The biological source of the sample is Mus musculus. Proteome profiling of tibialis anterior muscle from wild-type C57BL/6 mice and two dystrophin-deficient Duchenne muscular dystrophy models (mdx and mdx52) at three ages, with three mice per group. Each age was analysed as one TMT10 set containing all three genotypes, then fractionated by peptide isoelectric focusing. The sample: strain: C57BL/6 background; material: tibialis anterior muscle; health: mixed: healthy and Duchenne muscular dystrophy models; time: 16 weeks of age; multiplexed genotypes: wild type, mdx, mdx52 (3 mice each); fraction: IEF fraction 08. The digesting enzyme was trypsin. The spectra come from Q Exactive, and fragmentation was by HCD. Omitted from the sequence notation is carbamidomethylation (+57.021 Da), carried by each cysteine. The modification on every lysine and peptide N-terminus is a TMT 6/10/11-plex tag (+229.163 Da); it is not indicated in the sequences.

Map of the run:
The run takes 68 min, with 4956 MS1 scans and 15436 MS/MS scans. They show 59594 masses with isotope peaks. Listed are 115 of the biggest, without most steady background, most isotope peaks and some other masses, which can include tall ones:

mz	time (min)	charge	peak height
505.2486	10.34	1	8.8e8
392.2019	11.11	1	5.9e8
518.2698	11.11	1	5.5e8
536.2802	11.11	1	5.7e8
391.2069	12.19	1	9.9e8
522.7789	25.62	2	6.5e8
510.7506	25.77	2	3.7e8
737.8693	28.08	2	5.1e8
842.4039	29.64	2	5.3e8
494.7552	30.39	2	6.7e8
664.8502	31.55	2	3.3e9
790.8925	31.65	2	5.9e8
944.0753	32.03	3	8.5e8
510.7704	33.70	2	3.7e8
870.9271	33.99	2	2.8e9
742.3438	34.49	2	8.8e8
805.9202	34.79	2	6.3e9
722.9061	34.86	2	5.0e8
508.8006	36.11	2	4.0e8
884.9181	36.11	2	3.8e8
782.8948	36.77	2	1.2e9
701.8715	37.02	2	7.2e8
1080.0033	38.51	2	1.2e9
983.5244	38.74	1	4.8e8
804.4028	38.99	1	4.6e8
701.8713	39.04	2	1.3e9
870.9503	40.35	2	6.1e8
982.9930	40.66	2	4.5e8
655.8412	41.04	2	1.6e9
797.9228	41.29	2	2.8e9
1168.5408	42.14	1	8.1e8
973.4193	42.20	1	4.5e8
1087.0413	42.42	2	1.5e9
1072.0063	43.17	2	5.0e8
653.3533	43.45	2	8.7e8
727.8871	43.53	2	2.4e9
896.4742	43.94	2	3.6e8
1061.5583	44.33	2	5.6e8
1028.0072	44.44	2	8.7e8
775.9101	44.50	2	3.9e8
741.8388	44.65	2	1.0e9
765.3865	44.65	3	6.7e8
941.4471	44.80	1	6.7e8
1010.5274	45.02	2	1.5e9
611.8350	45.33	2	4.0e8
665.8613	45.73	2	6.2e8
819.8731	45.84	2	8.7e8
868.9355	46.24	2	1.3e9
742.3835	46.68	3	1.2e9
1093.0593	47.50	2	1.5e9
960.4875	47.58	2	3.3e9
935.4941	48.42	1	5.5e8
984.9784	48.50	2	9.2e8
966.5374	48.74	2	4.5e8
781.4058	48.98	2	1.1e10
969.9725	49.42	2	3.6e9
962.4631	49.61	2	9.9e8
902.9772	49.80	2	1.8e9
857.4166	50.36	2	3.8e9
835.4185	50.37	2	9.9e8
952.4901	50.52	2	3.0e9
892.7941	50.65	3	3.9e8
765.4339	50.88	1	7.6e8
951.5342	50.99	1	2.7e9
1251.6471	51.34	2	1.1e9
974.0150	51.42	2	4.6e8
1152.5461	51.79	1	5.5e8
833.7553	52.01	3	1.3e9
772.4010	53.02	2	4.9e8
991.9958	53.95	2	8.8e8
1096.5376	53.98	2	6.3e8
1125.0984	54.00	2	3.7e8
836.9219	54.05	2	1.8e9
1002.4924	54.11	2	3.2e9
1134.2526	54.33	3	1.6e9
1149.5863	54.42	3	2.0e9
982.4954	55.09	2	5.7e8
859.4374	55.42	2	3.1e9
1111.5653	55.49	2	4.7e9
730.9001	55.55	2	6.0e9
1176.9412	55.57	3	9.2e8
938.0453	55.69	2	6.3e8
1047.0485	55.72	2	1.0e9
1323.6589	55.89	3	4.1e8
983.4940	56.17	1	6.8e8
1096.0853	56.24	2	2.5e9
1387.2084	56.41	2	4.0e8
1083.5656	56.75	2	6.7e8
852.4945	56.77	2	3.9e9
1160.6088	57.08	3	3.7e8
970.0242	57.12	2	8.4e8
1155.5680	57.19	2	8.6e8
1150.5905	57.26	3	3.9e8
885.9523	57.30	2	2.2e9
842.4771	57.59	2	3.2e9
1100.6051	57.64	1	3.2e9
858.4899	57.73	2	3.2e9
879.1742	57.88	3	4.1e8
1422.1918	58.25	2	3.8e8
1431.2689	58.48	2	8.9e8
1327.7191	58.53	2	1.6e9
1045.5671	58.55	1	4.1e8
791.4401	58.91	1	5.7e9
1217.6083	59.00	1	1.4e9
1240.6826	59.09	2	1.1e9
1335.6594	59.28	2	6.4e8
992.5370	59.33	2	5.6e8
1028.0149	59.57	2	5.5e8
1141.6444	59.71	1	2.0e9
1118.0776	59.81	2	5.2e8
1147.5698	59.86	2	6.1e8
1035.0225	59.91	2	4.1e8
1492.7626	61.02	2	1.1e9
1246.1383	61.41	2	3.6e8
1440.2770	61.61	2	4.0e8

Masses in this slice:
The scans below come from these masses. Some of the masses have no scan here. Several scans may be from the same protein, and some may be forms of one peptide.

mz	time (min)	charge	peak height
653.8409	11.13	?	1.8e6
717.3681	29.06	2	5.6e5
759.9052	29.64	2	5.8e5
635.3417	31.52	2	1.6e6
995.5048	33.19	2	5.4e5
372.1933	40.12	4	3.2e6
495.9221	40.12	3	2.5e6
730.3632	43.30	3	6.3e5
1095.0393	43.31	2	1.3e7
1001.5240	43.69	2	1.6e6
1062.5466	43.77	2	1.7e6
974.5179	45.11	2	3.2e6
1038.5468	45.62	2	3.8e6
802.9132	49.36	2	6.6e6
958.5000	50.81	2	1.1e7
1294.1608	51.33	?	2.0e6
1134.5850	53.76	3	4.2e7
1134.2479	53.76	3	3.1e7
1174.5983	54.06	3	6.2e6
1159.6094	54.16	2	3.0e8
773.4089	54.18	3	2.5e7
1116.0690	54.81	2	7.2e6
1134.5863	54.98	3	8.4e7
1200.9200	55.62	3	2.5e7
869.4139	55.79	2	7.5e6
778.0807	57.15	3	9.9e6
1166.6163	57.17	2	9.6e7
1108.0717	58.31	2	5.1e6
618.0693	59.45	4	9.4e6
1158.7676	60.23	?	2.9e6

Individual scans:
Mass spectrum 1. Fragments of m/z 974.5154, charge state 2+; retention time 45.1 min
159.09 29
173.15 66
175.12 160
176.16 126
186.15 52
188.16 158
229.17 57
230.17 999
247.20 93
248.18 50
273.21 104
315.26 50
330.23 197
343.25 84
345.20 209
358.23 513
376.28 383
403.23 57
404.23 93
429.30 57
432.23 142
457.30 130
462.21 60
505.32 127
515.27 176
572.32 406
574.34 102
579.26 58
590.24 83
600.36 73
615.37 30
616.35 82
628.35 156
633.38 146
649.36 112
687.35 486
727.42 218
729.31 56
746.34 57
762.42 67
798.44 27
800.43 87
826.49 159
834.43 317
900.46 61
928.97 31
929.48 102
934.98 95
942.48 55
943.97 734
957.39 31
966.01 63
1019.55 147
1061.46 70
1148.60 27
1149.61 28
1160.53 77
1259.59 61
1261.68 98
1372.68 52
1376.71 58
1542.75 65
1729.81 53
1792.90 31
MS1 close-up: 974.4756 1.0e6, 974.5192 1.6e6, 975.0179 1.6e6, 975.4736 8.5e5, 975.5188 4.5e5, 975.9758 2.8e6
Peptide matches:
#1 QVDDLEGSLEQEK [0.99]
Protein: Myosin-4 (Myh4, Q5SX39) (or a close relative)
Annotated peaks: 376.28 is y1, 505.32 is y2, 633.38 is y3, 762.42 is y4, 1019.55 is y7, 1148.60 is y8, 1261.68 is y9, 1376.71 is y10, 358.23 is b1, 457.30 is b2, 572.32 is b3, 687.35 is b4, 800.43 is b5, 929.48 is b6, 615.37 is y3-18, 616.35 is y3-17, 330.23 is a1, 429.30 is a2, 966.01 is p-17^2+, 230.17 is whole tag, 1149.61 is y8 M+1

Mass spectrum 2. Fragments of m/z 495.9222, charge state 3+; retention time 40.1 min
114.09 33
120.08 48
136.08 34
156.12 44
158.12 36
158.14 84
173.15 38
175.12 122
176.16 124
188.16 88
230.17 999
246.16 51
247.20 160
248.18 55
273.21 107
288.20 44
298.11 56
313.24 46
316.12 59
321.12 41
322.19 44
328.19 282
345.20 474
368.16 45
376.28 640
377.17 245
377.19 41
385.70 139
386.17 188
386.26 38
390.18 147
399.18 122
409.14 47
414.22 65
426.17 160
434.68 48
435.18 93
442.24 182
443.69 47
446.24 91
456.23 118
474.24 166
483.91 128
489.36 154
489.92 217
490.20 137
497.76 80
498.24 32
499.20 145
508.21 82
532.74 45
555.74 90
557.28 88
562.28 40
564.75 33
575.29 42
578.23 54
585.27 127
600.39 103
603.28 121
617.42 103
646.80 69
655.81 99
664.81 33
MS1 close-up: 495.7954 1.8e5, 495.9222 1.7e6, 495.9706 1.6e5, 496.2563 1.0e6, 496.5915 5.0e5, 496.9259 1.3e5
Peptide matches:
#1 DEEIDQLK + a calcium ion in place of two protons (+37.947 Da) (site open) [0.90]
Protein: Myosin-4 (Myh4, Q5SX39) (or a close relative)
Annotated peaks: 376.28 is y1, 489.36 is y2, 617.42 is y3, 385.70 is y4^2+, 442.24 is y5^2+, 345.20 is b1, 474.24 is b2, 603.28 is b3, 600.39 is y3-17, 377.19 is y4-17^2+, 497.76 is y6-18^2+, 562.28 is y7-18^2+, 456.23 is b2-18, 585.27 is b3-18, 446.24 is a2, 575.29 is a3, 489.92 is p-18^3+, 508.21 is internal-ID(ca)QL, 230.17 is whole tag

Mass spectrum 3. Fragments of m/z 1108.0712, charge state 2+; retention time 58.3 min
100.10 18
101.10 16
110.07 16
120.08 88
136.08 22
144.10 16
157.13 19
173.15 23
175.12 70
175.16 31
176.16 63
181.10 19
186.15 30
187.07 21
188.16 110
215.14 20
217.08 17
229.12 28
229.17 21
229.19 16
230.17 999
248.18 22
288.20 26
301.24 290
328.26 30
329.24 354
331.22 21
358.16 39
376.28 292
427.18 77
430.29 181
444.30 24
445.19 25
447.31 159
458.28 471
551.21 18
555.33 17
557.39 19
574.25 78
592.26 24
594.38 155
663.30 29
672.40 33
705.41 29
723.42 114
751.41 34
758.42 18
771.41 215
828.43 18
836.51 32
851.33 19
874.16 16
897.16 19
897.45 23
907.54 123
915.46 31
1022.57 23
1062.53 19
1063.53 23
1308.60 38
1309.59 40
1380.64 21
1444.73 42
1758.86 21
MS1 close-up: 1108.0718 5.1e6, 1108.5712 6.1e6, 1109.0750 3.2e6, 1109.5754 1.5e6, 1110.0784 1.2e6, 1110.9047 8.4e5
Peptide matches:
#1 VEPTDGSFMDAIEFAK [0.99]
Protein: Hydroxyacid-oxoacid transhydrogenase, mitochondrial (Adhfe1, Q8R0N6)
Annotated peaks: 376.28 is y1, 447.31 is y2, 594.38 is y3, 723.42 is y4, 836.51 is y5, 907.54 is y6, 1022.57 is y7, 1444.73 is y11, 329.24 is b1, 458.28 is b2, 555.33 is b3, 771.41 is b5, 828.43 is b6, 915.46 is b7, 1062.53 is b8, 1308.60 is b10, 705.41 is y4-18, 897.45 is b7-18, 301.24 is a1, 430.29 is a2, 187.07 is internal-DA, 217.08 is internal-TD, 120.08 is immonium F, 230.17 is whole tag, 1063.53 is b8 M+1, 1309.59 is b10 M+1

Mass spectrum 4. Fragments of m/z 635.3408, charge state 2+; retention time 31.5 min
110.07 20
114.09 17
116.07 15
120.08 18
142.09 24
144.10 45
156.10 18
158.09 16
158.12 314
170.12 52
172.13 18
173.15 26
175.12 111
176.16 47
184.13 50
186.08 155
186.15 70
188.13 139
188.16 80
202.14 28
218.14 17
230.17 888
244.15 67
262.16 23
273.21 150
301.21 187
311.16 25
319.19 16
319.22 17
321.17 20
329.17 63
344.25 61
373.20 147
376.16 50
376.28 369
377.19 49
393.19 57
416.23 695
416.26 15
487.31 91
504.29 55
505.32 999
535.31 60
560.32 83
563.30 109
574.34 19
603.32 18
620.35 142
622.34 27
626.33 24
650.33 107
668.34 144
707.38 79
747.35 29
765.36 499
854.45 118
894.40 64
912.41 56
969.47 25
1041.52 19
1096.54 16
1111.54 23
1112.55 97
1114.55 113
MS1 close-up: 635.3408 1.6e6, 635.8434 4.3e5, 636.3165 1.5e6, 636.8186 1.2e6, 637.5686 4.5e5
Peptide matches:
#1 ADFSN(deam)EK [0.99]
Protein: Acylphosphatase-2 (Acyp2, P56375)
Annotated peaks: 376.28 is y1, 505.32 is y2, 620.35 is y3, 707.38 is y4, 854.45 is y5, 969.47 is y6, 301.21 is b1, 416.23 is b2, 563.30 is b3, 650.33 is b4, 765.36 is b5, 894.40 is b6, 487.31 is y2-18, 603.32 is y3-17, 747.35 is b5-18, 273.21 is a1, 535.31 is a3, 622.34 is a4, 626.33 is p-18^2+, 120.08 is immonium F, 230.17 is whole tag

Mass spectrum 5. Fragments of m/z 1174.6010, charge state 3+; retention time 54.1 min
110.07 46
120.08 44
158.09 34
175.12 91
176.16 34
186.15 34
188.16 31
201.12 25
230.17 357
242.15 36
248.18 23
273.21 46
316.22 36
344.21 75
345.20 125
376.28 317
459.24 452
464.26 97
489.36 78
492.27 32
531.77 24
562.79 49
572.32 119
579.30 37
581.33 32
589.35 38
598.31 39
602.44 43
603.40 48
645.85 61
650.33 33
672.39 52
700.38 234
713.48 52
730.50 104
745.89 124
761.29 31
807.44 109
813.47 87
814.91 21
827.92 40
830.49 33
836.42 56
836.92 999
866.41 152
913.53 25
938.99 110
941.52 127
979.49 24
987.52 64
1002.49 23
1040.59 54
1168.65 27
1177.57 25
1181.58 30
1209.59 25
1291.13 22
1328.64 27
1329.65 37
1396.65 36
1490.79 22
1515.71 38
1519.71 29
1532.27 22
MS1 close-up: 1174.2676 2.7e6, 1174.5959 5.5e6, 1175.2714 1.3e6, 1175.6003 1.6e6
Peptide matches:
#1 NDLQLQVQSETENLMDAEERCEGLIK at M+1 [0.65]
#2 NDLQLQVQSETEN(deam)LMDAEERCEGLIK [0.20]
Deamidation and a 13C precursor both add about 1 Da.
Protein: a variant or close relative of Myosin-4 (Myh4, Q5SX39)
Annotated peaks (first sequence): 376.28 is y1, 489.36 is y2, 602.44 is y3, 344.21 is b1, 459.24 is b2, 572.32 is b3, 700.38 is b4, 813.47 is b5, 941.52 is b6, 1040.59 is b7, 1168.65 is b8, 316.22 is a1, 672.39 is a4, 913.53 is a6, 230.17 is whole tag

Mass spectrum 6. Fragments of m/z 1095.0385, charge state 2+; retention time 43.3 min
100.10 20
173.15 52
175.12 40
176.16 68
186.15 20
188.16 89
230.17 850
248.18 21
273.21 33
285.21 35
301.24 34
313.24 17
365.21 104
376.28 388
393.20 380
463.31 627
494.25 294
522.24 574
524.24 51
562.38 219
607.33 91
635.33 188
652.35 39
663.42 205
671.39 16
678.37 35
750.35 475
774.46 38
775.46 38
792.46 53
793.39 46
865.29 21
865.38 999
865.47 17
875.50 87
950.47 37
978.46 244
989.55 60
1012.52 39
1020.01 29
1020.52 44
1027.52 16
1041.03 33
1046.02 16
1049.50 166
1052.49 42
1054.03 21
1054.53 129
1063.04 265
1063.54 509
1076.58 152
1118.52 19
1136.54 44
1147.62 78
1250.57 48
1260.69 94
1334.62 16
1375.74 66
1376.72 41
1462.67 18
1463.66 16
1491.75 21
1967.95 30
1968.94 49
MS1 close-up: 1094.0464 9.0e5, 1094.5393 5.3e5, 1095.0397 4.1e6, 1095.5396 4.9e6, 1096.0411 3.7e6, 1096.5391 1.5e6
Peptide matches:
#1 M(diox)EIDDLASNM(ox)ETVSK [0.90]
Protein: Myosin-4 (Myh4, Q5SX39)
Annotated peaks: 376.28 is y1, 463.31 is y2, 562.38 is y3, 663.42 is y4, 792.46 is y5, 393.20 is b1, 522.24 is b2, 635.33 is b3, 750.35 is b4, 865.38 is b5, 978.46 is b6, 1049.50 is b7, 1136.54 is b8, 1250.57 is b9, 774.46 is y5-18, 875.50 is y6-64, 1076.58 is y8-64, 1147.62 is y9-64, 1260.69 is y10-64, 1118.52 is b8-18, 365.21 is a1, 494.25 is a2, 607.33 is a3, 950.47 is a6, 1063.04 is p-64^2+, 230.17 is whole tag, 1063.54 is p-64^2+ M+1

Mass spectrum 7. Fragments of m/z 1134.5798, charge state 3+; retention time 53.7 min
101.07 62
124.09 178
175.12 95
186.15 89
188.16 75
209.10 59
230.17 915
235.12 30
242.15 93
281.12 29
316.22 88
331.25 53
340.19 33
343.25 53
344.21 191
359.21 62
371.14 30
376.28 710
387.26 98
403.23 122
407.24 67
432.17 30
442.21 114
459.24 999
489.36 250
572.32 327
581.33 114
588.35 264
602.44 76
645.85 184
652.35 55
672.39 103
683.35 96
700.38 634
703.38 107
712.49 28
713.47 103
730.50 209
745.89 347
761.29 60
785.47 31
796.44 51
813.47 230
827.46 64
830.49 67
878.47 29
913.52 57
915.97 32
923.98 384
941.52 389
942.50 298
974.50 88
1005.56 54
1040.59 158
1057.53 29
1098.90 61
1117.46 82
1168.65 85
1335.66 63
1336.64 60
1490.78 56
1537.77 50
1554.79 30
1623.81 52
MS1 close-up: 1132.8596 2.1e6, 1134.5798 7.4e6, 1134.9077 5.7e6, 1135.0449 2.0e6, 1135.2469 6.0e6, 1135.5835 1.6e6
Peptide matches:
#1 NDLQLQVQAEADGLADAEERCDQLIK at M+1 [0.80]
#2 another sequence or form [0.20]
Protein: Myosin-4 (Myh4, Q5SX39), if the peptide is right
Annotated peaks: 376.28 is y1, 489.36 is y2, 602.44 is y3, 730.50 is y4, 1005.56 is y6, 581.33 is y7^2+, 645.85 is y8^2+, 1490.78 is y10, 745.89 is y10^2+, 923.98 is y14^2+, 344.21 is b1, 459.24 is b2, 572.32 is b3, 700.38 is b4, 813.47 is b5, 941.52 is b6, 1040.59 is b7, 1168.65 is b8, 1554.79 is b12, 712.49 is y4-18, 713.47 is y4-17, 442.21 is b2-17, 683.35 is b4-17, 796.44 is b5-17, 1537.77 is b12-17, 316.22 is a1, 672.39 is a4, 785.47 is a5, 242.15 is internal-LQ, 432.17 is internal-RCD, 101.07 is immonium Q, 230.17 is whole tag

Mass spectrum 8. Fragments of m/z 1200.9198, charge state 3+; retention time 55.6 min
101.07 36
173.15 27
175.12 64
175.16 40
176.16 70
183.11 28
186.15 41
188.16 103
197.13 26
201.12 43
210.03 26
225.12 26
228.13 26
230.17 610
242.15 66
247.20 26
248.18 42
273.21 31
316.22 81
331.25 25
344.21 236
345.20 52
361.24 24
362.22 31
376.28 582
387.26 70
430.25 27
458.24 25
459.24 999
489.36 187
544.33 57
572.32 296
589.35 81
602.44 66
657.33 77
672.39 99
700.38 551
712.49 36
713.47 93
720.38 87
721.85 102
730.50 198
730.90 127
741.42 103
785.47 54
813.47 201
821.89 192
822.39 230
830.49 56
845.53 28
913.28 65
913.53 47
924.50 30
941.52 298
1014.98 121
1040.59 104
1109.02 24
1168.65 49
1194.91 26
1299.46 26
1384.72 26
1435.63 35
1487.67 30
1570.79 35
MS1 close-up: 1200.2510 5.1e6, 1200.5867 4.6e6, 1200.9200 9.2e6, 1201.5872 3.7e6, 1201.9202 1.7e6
Peptide matches: unknown

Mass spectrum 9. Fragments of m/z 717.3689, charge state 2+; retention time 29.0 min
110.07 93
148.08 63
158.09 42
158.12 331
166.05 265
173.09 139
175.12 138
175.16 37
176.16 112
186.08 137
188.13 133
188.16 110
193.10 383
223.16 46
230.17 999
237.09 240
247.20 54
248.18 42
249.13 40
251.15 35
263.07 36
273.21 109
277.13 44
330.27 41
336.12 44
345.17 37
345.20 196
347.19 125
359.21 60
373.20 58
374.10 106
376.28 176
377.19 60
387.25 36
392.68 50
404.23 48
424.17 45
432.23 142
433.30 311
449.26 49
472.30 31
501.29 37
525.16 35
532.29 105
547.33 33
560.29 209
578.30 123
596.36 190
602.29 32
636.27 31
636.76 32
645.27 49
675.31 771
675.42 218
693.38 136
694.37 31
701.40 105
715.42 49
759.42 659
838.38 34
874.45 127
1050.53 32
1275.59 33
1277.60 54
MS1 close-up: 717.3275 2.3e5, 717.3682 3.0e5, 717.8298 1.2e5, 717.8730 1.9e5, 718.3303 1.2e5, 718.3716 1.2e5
Peptide matches:
#1 DSQN(deam)YYGK [0.99]
Protein: Choline transporter-like protein 2 (Slc44a2, Q8BY89)
Annotated peaks: 376.28 is y1, 433.30 is y2, 596.36 is y3, 759.42 is y4, 874.45 is y5, 345.20 is b1, 432.23 is b2, 560.29 is b3, 675.31 is b4, 838.38 is b5, 404.23 is a2, 532.29 is a3, 230.17 is whole tag

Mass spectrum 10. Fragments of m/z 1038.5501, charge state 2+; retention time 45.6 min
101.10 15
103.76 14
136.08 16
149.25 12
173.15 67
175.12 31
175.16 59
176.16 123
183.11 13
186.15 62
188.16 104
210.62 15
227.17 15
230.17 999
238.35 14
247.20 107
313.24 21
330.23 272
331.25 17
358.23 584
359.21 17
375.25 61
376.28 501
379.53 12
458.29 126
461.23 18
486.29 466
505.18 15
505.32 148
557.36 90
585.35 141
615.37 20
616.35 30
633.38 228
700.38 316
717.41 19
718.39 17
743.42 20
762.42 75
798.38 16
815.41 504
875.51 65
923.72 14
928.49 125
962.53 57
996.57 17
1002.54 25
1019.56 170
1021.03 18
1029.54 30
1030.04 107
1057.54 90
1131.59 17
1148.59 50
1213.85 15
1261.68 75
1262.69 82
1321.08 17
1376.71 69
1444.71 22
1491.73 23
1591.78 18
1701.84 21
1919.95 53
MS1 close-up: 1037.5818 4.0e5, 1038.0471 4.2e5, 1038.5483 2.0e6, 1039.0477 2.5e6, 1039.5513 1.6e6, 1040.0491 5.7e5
Relative to scan 1, this peptide measures about 128.07 Da heavier. The peaks in common include scan 1's y1, y2, y3, y4, y7, y8, y9 and y10. Moved by the same mass: that scan's b2 to 585.35 (b3 here), b3 to 700.38 (b4 here), b4 to 815.41 (b5 here), b5 to 928.49 (b6 here), b6 to 1057.54 (b7 here).
Peptide matches:
#1 QQVDDLEGSLEQEK [0.99]
Protein: Myosin-4 (Myh4, Q5SX39) (or a close relative)
Annotated peaks: 376.28 is y1, 505.32 is y2, 633.38 is y3, 762.42 is y4, 875.51 is y5, 962.53 is y6, 1019.56 is y7, 1148.59 is y8, 1261.68 is y9, 1376.71 is y10, 1491.73 is y11, 358.23 is b1, 486.29 is b2, 585.35 is b3, 700.38 is b4, 815.41 is b5, 928.49 is b6, 1057.54 is b7, 615.37 is y3-18, 616.35 is y3-17, 1002.54 is y7-17, 1701.84 is y13-17, 798.38 is b5-17, 330.23 is a1, 458.29 is a2, 557.36 is a3, 1029.54 is p-18^2+, 1030.04 is p-17^2+, 230.17 is whole tag, 1262.69 is y9 M+1

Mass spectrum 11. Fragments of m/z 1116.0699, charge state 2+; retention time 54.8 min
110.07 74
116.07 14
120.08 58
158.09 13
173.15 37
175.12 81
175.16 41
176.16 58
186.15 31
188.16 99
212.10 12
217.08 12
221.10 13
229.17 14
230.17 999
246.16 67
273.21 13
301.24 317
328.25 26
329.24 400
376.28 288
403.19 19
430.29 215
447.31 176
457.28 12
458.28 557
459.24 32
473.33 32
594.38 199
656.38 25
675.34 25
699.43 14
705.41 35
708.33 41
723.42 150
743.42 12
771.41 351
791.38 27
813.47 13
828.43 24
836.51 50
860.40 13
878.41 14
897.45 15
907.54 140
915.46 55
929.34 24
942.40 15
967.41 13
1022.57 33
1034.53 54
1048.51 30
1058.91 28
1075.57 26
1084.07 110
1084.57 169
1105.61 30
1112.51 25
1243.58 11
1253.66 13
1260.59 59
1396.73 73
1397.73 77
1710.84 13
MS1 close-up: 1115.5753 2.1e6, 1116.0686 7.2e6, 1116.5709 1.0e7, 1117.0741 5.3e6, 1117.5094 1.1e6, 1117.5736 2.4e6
Relative to scan 3, this peptide measures about 16.00 Da heavier. Recurring here: scan 3's b7, y1, y2, y3, y4, y5, y6 and y7.
Peptide matches:
#1 VEPTDGSFM(ox)DAIEFAK [0.99]
Protein: Hydroxyacid-oxoacid transhydrogenase, mitochondrial (Adhfe1, Q8R0N6)
Annotated peaks: 376.28 is y1, 447.31 is y2, 594.38 is y3, 723.42 is y4, 836.51 is y5, 907.54 is y6, 1022.57 is y7, 329.24 is b1, 458.28 is b2, 656.38 is b4, 771.41 is b5, 828.43 is b6, 915.46 is b7, 705.41 is y4-18, 1105.61 is y8-64, 1396.73 is y11-64, 897.45 is b7-18, 1260.59 is b10-64, 301.24 is a1, 430.29 is a2, 743.42 is a5, 1084.07 is p-64^2+, 217.08 is internal-TD, 120.08 is immonium F, 230.17 is whole tag, 1084.57 is p-64^2+ M+1, 1397.73 is y11-64 M+1

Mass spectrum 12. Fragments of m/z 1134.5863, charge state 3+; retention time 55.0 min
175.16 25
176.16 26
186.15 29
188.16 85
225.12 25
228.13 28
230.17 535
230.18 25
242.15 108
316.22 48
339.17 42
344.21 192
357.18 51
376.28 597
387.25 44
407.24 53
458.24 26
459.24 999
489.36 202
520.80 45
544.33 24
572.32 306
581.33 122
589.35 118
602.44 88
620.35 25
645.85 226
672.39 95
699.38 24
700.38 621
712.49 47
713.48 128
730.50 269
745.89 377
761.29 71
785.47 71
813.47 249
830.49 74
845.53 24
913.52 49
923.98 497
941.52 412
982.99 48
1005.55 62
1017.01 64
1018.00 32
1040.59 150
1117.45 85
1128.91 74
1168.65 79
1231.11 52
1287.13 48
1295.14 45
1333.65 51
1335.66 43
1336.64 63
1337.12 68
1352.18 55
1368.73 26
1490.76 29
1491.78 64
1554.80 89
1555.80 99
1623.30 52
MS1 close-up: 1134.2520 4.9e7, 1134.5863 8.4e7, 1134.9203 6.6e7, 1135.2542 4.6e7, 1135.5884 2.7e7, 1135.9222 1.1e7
Peptide matches:
#1 NDLQLQVQAEADGLADAEERCDQLIK at M+1 [0.90]
Protein: Myosin-4 (Myh4, Q5SX39)
Annotated peaks: 376.28 is y1, 489.36 is y2, 602.44 is y3, 730.50 is y4, 845.53 is y5, 1005.55 is y6, 581.33 is y7^2+, 645.85 is y8^2+, 745.89 is y10^2+, 923.98 is y14^2+, 1017.01 is y16^2+, 344.21 is b1, 459.24 is b2, 572.32 is b3, 700.38 is b4, 813.47 is b5, 941.52 is b6, 1040.59 is b7, 1168.65 is b8, 1368.73 is b10, 1554.80 is b12, 712.49 is y4-18, 713.48 is y4-17, 316.22 is a1, 544.33 is a3, 672.39 is a4, 785.47 is a5, 913.52 is a6, 228.13 is internal-QV, 242.15 is internal-LQ, 357.18 is internal-DLQ, 230.17 is whole tag, 1555.80 is b12 M+1

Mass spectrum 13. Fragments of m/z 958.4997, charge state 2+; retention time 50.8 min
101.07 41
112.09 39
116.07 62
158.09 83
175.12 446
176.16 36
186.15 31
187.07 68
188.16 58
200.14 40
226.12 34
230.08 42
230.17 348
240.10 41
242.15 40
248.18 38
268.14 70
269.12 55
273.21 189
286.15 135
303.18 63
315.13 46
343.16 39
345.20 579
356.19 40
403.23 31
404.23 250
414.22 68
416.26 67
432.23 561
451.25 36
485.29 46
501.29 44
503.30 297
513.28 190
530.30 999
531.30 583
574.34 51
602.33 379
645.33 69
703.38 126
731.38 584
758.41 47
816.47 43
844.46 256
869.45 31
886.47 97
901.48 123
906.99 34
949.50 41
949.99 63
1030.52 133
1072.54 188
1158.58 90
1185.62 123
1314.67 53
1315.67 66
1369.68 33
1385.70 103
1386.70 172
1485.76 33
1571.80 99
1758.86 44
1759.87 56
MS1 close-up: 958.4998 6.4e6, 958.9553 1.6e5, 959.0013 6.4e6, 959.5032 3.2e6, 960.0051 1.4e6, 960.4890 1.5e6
Peptide matches:
#1 DSVAELGEQIDNLQR [0.99]
Protein: Myosin-4 (Myh4, Q5SX39) (or a close relative)
Annotated peaks: 175.12 is y1, 303.18 is y2, 416.26 is y3, 530.30 is y4, 645.33 is y5, 758.41 is y6, 886.47 is y7, 1072.54 is y9, 1185.62 is y10, 1314.67 is y11, 1385.70 is y12, 1571.80 is y14, 345.20 is b1, 432.23 is b2, 531.30 is b3, 602.33 is b4, 731.38 is b5, 844.46 is b6, 901.48 is b7, 1030.52 is b8, 1158.58 is b9, 1386.70 is b11, 158.09 is y1-17, 286.15 is y2-17, 869.45 is y7-17, 414.22 is b2-18, 1369.68 is b11-17, 404.23 is a2, 503.30 is a3, 574.34 is a4, 703.38 is a5, 816.47 is a6, 949.50 is p-18^2+, 949.99 is p-17^2+, 187.07 is internal-GE, 230.08 is internal-DN, 242.15 is internal-QI, 315.13 is internal-GEQ, 343.16 is internal-IDN, 356.19 is internal-NLQ, 101.07 is immonium Q, 112.09 is immonium R-17, 230.17 is whole tag, 1315.67 is y11 M+1

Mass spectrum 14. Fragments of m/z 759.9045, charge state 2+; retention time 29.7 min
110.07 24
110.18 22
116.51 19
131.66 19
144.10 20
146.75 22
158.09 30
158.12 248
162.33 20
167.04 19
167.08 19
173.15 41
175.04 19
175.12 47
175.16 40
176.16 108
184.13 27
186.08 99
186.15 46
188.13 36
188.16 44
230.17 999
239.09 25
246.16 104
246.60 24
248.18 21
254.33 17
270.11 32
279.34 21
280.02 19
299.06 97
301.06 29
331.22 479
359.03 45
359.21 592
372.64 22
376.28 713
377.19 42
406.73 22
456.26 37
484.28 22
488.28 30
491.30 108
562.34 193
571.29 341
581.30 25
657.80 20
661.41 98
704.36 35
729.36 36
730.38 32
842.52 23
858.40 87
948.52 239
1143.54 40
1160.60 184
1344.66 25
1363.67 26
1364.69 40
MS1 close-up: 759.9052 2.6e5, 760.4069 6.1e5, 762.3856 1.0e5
Peptide matches:
#1 EPDGTEVADK [0.99]
Protein: Myosin-4 (Myh4, Q5SX39) (or a close relative)
Annotated peaks: 376.28 is y1, 491.30 is y2, 562.34 is y3, 661.41 is y4, 948.52 is y7, 1160.60 is y9, 359.21 is b1, 456.26 is b2, 571.29 is b3, 729.36 is b5, 858.40 is b6, 1143.54 is b9, 331.22 is a1, 270.11 is internal-PDG, 230.17 is whole tag

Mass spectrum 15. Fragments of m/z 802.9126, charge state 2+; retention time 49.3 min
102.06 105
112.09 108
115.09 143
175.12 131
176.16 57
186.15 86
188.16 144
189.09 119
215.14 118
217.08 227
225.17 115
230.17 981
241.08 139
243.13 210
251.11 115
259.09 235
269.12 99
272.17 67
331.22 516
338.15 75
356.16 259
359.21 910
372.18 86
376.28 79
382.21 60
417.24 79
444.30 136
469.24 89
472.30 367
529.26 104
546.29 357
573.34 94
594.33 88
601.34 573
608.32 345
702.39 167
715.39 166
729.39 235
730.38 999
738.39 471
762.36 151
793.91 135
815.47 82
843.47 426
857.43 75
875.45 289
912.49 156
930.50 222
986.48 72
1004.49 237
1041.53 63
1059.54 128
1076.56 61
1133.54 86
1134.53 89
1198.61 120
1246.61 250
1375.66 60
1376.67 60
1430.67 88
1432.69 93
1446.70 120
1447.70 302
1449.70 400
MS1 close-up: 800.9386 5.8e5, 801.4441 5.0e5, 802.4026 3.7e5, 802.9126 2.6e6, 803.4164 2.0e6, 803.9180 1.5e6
Peptide matches:
#1 ELEELSERLEE [0.50]
#2 ELEEISERLEE [0.50]
The I/L forms fit the peaks equally well.
Protein: Myosin-4 (Myh4, Q5SX39) (or a close relative)
Annotated peaks (first sequence): 546.29 is y4, 762.36 is y6, 875.45 is y7, 1004.49 is y8, 1133.54 is y9, 1246.61 is y10, 359.21 is b1, 472.30 is b2, 601.34 is b3, 730.38 is b4, 843.47 is b5, 930.50 is b6, 1059.54 is b7, 608.32 is b8^2+, 729.39 is b10^2+, 259.09 is y2-18, 372.18 is y3-18, 529.26 is y4-17, 857.43 is y7-18, 986.48 is y8-18, 912.49 is b6-18, 1041.53 is b7-18, 1198.61 is b8-17, 331.22 is a1, 444.30 is a2, 573.34 is a3, 702.39 is a4, 815.47 is a5, 793.91 is p-18^2+, 189.09 is internal-SE-28, 215.14 is internal-LE-28, 217.08 is internal-SE, 243.13 is internal-LE, 102.06 is immonium E, 112.09 is immonium R-17, 230.17 is whole tag, 1134.53 is y9 M+1

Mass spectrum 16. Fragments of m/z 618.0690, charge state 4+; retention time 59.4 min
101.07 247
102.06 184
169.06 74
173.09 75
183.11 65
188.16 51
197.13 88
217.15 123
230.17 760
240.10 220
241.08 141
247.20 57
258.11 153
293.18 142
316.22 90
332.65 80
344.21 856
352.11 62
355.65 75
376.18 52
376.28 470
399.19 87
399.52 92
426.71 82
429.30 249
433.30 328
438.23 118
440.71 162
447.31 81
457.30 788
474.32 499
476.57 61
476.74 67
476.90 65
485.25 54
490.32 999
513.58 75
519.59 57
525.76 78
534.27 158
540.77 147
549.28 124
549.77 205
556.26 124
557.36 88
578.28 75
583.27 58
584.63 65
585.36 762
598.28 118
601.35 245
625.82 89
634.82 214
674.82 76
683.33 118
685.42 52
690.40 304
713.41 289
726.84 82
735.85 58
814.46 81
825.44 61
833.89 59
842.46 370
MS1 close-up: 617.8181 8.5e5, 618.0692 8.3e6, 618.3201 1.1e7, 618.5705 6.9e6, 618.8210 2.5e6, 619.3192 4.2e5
Peptide matches:
#1 NLQQEISDLTEQIAEGGK and a calcium ion in place of two protons (+37.947 Da), position not fixed by the fragments [0.90]
Protein: Myosin-4 (Myh4, Q5SX39) (or a close relative)
Annotated peaks: 376.28 is y1, 433.30 is y2, 217.15 is y2^2+, 490.32 is y3, 690.40 is y5, 549.77 is y8^2+, 344.21 is b1, 457.30 is b2, 585.36 is b3, 713.41 is b4, 842.46 is b5, 601.35 is y4-18, 540.77 is y8-18^2+, 316.22 is a1, 429.30 is a2, 557.36 is a3, 685.42 is a4, 814.46 is a5, 240.10 is internal-QE-18, 258.11 is internal-QE, 101.07 is immonium Q, 102.06 is immonium E, 230.17 is whole tag

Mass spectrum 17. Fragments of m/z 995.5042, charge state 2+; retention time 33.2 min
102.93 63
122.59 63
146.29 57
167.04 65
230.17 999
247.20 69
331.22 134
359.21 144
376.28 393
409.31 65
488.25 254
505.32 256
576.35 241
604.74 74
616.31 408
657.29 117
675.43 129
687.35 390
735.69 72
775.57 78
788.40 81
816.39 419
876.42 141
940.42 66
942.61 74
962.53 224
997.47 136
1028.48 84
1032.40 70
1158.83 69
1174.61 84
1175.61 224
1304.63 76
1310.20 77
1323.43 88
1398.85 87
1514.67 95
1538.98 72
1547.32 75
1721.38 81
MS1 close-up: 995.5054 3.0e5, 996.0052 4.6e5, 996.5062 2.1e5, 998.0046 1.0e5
Peptide matches: none found

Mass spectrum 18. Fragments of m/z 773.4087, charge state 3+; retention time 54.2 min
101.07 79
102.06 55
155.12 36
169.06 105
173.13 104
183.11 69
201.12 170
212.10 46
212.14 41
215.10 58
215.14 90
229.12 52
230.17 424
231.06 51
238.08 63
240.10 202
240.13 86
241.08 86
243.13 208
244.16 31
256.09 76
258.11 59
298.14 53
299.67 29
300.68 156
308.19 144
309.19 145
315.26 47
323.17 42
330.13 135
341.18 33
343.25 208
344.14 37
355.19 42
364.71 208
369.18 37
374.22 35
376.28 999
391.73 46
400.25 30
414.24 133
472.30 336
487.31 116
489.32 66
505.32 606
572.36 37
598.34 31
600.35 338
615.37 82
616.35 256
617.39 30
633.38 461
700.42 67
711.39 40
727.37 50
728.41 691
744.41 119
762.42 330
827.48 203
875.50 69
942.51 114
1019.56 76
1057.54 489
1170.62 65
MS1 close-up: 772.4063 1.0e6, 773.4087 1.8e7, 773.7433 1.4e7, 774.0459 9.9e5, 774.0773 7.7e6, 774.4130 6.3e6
Relative to scan 10, this peptide measures about 242.12 Da heavier. Recurring here: scan 10's y1, y2, y3, y4, y5 and y7. Moved by the same mass: scan 10's b1 to 600.35 (b3 here), b2 to 728.41 (b4 here), b3 to 827.48 (b5 here), b4 to 942.51 (b6 here), b5 to 1057.54 (b7 here).
Peptide matches:
#1 LEQQVDDLEGSLEQEK [0.99]
Protein: Myosin-4 (Myh4, Q5SX39) (or a close relative)
Annotated peaks: 376.28 is y1, 505.32 is y2, 633.38 is y3, 762.42 is y4, 875.50 is y5, 1019.56 is y7, 343.25 is b1, 472.30 is b2, 600.35 is b3, 728.41 is b4, 827.48 is b5, 942.51 is b6, 1057.54 is b7, 1170.62 is b8, 487.31 is y2-18, 244.16 is y2-18^2+, 615.37 is y3-18, 616.35 is y3-17, 308.19 is y3-18^2+, 744.41 is y4-18, 711.39 is b4-17, 315.26 is a1, 572.36 is a3, 700.42 is a4, 173.13 is internal-SL-28, 183.11 is internal-SL-18, 201.12 is internal-SL, 215.10 is internal-VD, 215.14 is internal-LE-28, 229.12 is internal-DL, 231.06 is internal-DD, 240.10 is internal-EQ-18, 243.13 is internal-LE, 258.11 is internal-EQ, 330.13 is internal-VDD, 344.14 is internal-DDL, 101.07 is immonium Q, 102.06 is immonium E, 230.17 is whole tag

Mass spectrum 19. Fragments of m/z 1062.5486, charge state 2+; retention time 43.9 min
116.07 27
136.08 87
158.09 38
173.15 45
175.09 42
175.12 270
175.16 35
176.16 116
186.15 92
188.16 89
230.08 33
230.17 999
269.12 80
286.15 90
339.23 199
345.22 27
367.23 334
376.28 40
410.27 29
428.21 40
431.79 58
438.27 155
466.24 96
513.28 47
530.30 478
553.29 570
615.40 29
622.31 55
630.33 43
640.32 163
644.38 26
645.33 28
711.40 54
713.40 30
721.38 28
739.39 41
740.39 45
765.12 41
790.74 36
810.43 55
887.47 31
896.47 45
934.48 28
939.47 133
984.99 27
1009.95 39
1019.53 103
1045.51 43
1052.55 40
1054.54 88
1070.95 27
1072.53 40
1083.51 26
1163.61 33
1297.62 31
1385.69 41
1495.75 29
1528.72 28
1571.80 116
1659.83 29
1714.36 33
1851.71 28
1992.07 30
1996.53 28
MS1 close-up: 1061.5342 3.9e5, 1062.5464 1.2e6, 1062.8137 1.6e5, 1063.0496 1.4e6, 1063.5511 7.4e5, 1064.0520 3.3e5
Compared with scan 13, the neutral mass is about 208.10 Da heavier. Shared peaks include scan 13's y1, y4, y5, y9, y12 and y14. Moved by the same mass: scan 13's b1 to 553.29 (b3 here), b2 to 640.32 (b4 here), b3 to 739.39 (b5 here), b4 to 810.43 (b6 here), b5 to 939.47 (b7 here).
Peptide matches:
#1 HADSVAELGEQIDNLQR [0.99]
Protein: Myosin-4 (Myh4, Q5SX39) (or a close relative)
Annotated peaks: 175.12 is y1, 530.30 is y4, 645.33 is y5, 1072.53 is y9, 1385.69 is y12, 1571.80 is y14, 367.23 is b1, 438.27 is b2, 553.29 is b3, 640.32 is b4, 739.39 is b5, 810.43 is b6, 939.47 is b7, 1052.55 is b8, 158.09 is y1-17, 286.15 is y2-17, 513.28 is y4-17, 1054.54 is y9-18, 1297.62 is y11-17, 622.31 is b4-18, 721.38 is b5-18, 339.23 is a1, 410.27 is a2, 711.40 is a5, 230.08 is internal-DN, 428.21 is internal-LGEQ, 230.17 is whole tag

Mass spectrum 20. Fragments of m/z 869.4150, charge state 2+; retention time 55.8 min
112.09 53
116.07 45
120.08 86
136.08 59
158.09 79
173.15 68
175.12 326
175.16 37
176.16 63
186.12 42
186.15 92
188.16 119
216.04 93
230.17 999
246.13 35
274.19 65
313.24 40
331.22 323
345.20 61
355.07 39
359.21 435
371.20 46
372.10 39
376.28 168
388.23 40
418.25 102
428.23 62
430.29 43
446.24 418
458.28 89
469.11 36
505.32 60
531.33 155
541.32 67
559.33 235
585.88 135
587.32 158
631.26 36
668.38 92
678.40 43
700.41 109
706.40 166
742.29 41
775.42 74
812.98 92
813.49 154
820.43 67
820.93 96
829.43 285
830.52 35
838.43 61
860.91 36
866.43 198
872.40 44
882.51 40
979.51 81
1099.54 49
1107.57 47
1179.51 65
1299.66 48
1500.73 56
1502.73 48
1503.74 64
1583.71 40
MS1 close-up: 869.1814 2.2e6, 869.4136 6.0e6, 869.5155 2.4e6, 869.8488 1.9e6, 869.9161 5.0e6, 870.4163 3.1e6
Peptide matches:
#1 ESIFCIQY(ph)NVR [0.99]
Protein: Myosin-4 (Myh4, Q5SX39) (or a close relative)
Annotated peaks: 175.12 is y1, 274.19 is y2, 388.23 is y3, 631.26 is y4, 872.40 is y6, 1179.51 is y8, 359.21 is b1, 446.24 is b2, 559.33 is b3, 706.40 is b4, 866.43 is b5, 979.51 is b6, 1107.57 is b7, 158.09 is y1-17, 371.20 is y3-17, 742.29 is y5-17, 428.23 is b2-18, 541.32 is b3-18, 331.22 is a1, 418.25 is a2, 531.33 is a3, 678.40 is a4, 838.43 is a5, 820.43 is p-98^2+, 860.91 is p-17^2+, 372.10 is internal-QY(ph), 112.09 is immonium R-17, 120.08 is immonium F, 136.08 is immonium Y, 216.04 is immonium Y(ph), 230.17 is whole tag, 820.93 is p-98^2+ M+1

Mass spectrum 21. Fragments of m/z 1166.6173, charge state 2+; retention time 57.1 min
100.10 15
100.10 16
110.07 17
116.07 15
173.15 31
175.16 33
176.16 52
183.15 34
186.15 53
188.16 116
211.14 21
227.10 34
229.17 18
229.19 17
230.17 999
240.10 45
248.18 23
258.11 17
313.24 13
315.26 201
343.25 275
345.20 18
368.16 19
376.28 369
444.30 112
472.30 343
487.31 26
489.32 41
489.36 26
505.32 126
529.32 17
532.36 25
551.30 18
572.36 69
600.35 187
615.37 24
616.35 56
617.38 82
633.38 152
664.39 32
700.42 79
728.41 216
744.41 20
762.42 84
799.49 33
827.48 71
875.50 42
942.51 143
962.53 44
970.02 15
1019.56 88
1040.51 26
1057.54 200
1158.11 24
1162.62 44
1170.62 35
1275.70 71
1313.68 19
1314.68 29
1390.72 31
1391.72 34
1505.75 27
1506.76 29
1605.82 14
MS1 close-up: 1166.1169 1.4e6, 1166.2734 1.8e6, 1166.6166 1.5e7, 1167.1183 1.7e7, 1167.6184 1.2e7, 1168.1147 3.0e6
Relative to scan 18, the neutral mass is about 14.02 Da heavier. Shared peaks include scan 18's b7, b8, y1, y2, y3, y4, y5 and y7.
Peptide matches:
#1 LEQQVDDLE(me)GSLEQEK [0.90]
Protein: Myosin-4 (Myh4, Q5SX39) (or a close relative)
Annotated peaks: 376.28 is y1, 505.32 is y2, 633.38 is y3, 762.42 is y4, 875.50 is y5, 962.53 is y6, 1019.56 is y7, 1162.62 is y8, 1275.70 is y9, 1390.72 is y10, 1505.75 is y11, 343.25 is b1, 472.30 is b2, 600.35 is b3, 728.41 is b4, 827.48 is b5, 942.51 is b6, 1057.54 is b7, 1170.62 is b8, 1313.68 is b9, 487.31 is y2-18, 615.37 is y3-18, 616.35 is y3-17, 744.41 is y4-18, 1040.51 is b7-17, 315.26 is a1, 444.30 is a2, 572.36 is a3, 700.42 is a4, 799.49 is a5, 1158.11 is p-17^2+, 240.10 is internal-EQ-18, 258.11 is internal-EQ, 230.17 is whole tag, 1314.68 is b9 M+1, 1391.72 is y10 M+1, 1506.76 is y11 M+1

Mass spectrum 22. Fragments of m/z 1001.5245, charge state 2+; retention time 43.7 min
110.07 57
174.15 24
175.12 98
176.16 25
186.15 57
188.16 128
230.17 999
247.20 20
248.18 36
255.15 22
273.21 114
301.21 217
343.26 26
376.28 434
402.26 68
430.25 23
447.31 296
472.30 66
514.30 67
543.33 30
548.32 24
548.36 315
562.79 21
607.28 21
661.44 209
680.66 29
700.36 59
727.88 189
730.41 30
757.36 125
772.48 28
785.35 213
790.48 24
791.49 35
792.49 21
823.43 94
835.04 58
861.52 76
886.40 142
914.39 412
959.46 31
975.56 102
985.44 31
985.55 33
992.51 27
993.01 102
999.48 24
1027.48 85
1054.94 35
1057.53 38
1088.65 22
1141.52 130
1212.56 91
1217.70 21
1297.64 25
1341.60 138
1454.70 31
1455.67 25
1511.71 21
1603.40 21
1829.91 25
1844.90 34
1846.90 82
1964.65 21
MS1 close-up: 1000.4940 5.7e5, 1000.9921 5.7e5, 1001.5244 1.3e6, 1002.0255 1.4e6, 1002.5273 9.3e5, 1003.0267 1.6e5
Peptide matches:
#1 AED(-h2o)EEEINAELTAK [0.70]
#2 AEDE(-h2o)EEINAELTAK [0.10]
#3 AEDEE(-h2o)EINAELTAK [0.10]
The fragments leave the site open.
Protein: Myosin-4 (Myh4, Q5SX39) (or a close relative)
Annotated peaks (first sequence): 376.28 is y1, 447.31 is y2, 548.36 is y3, 661.44 is y4, 790.48 is y5, 861.52 is y6, 975.56 is y7, 1088.65 is y8, 1217.70 is y9, 301.21 is b1, 430.25 is b2, 785.35 is b5, 914.39 is b6, 1027.48 is b7, 1141.52 is b8, 1212.56 is b9, 1341.60 is b10, 1454.70 is b11, 772.48 is y5-18, 273.21 is a1, 402.26 is a2, 757.36 is a5, 886.40 is a6, 999.48 is a7, 992.51 is p-18^2+, 993.01 is p-17^2+, 230.17 is whole tag

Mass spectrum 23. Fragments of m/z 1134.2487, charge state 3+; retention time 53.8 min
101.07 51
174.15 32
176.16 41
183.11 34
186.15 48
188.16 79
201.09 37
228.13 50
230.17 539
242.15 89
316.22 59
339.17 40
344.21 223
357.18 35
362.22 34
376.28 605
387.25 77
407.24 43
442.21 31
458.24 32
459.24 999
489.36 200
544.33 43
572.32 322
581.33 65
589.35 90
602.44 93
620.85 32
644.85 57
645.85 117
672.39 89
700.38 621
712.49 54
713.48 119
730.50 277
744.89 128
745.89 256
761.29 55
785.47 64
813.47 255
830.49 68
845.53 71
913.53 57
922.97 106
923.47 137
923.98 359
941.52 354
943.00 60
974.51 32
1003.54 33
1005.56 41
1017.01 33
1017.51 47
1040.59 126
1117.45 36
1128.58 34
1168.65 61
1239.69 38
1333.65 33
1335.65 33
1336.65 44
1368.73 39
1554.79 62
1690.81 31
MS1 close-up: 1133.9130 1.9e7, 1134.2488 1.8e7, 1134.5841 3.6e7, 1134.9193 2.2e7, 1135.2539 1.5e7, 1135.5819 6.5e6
Peptide matches:
#1 NDLQLQVQAEADGLADAEERCDQLIK [0.99]
Protein: Myosin-4 (Myh4, Q5SX39)
Annotated peaks: 376.28 is y1, 489.36 is y2, 602.44 is y3, 730.50 is y4, 845.53 is y5, 1005.56 is y6, 581.33 is y7^2+, 645.85 is y8^2+, 745.89 is y10^2+, 923.98 is y14^2+, 1017.01 is y16^2+, 344.21 is b1, 459.24 is b2, 572.32 is b3, 700.38 is b4, 813.47 is b5, 941.52 is b6, 1040.59 is b7, 1168.65 is b8, 1239.69 is b9, 1368.73 is b10, 1554.79 is b12, 712.49 is y4-18, 713.48 is y4-17, 442.21 is b2-17, 316.22 is a1, 544.33 is a3, 672.39 is a4, 785.47 is a5, 913.53 is a6, 1128.58 is p-17^3+, 201.09 is internal-AE, 228.13 is internal-QV, 242.15 is internal-LQ, 357.18 is internal-DLQ, 101.07 is immonium Q, 230.17 is whole tag, 1017.51 is y16^2+ M+1

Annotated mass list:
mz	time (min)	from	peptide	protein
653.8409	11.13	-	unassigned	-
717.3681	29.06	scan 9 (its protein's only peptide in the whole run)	DSQN(deam)YYGK	Slc44a2 (rests on one peptide)
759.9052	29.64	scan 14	EPDGTEVADK	Myh4 (or a close relative)
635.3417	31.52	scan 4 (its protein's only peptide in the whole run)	ADFSN(deam)EK	Acyp2 (rests on one peptide)
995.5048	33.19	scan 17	unassigned	-
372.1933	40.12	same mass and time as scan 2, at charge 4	DEEIDQLK plus a calcium ion in place of two protons (+37.947 Da), site not determined	Myh4 (or a close relative)
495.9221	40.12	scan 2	DEEIDQLK and a calcium ion in place of two protons (+37.947 Da), position not fixed by the fragments	Myh4 (or a close relative)
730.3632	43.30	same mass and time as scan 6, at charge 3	M(diox)EIDDLASNM(ox)ETVSK	Myh4
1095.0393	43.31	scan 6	M(diox)EIDDLASNM(ox)ETVSK	Myh4
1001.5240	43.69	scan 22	AED(-h2o)EEEINAELTAK (site uncertain)	Myh4 (or a close relative)
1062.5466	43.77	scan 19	HADSVAELGEQIDNLQR	Myh4 (or a close relative)
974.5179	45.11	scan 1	QVDDLEGSLEQEK	Myh4 (or a close relative)
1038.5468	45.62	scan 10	QQVDDLEGSLEQEK	Myh4 (or a close relative)
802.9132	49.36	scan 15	ELEELSERLEE (I or L uncertain)	Myh4 (or a close relative)
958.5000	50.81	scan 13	DSVAELGEQIDNLQR	Myh4 (or a close relative)
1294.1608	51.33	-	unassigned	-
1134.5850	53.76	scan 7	NDLQLQVQAEADGLADAEERCDQLIK at M+1 (uncertain)	Myh4, if the peptide is right
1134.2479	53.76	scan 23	NDLQLQVQAEADGLADAEERCDQLIK	Myh4
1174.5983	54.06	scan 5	NDLQLQVQSETENLMDAEERCEGLIK at M+1 (uncertain)	a variant or close relative of Myh4
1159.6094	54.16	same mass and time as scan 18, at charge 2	LEQQVDDLEGSLEQEK	Myh4 (or a close relative)
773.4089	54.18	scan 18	LEQQVDDLEGSLEQEK	Myh4 (or a close relative)
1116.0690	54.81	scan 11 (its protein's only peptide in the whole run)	VEPTDGSFM(ox)DAIEFAK	Adhfe1 (rests on one peptide)
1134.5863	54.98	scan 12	NDLQLQVQAEADGLADAEERCDQLIK at M+1	Myh4
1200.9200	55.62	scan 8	unassigned	-
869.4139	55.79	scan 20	ESIFCIQY(ph)NVR	Myh4 (or a close relative)
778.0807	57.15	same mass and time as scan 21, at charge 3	LEQQVDDLE(me)GSLEQEK	Myh4 (or a close relative)
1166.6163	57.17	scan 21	LEQQVDDLE(me)GSLEQEK	Myh4 (or a close relative)
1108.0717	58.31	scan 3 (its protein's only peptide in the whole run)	VEPTDGSFMDAIEFAK	Adhfe1 (rests on one peptide)
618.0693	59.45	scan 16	NLQQEISDLTEQIAEGGK with a calcium ion in place of two protons (+37.947 Da); the site is not settled	Myh4 (or a close relative)
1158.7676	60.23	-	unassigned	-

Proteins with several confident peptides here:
- Scans 1, 2, 5, 6, 10, 12, 13, 14, 15, 16, 18, 19, 20, 21, 22 and 23: 14 peptides of Myosin-4 (Myh4, Q5SX39) or of its close relatives. Scan 7 may belong here too.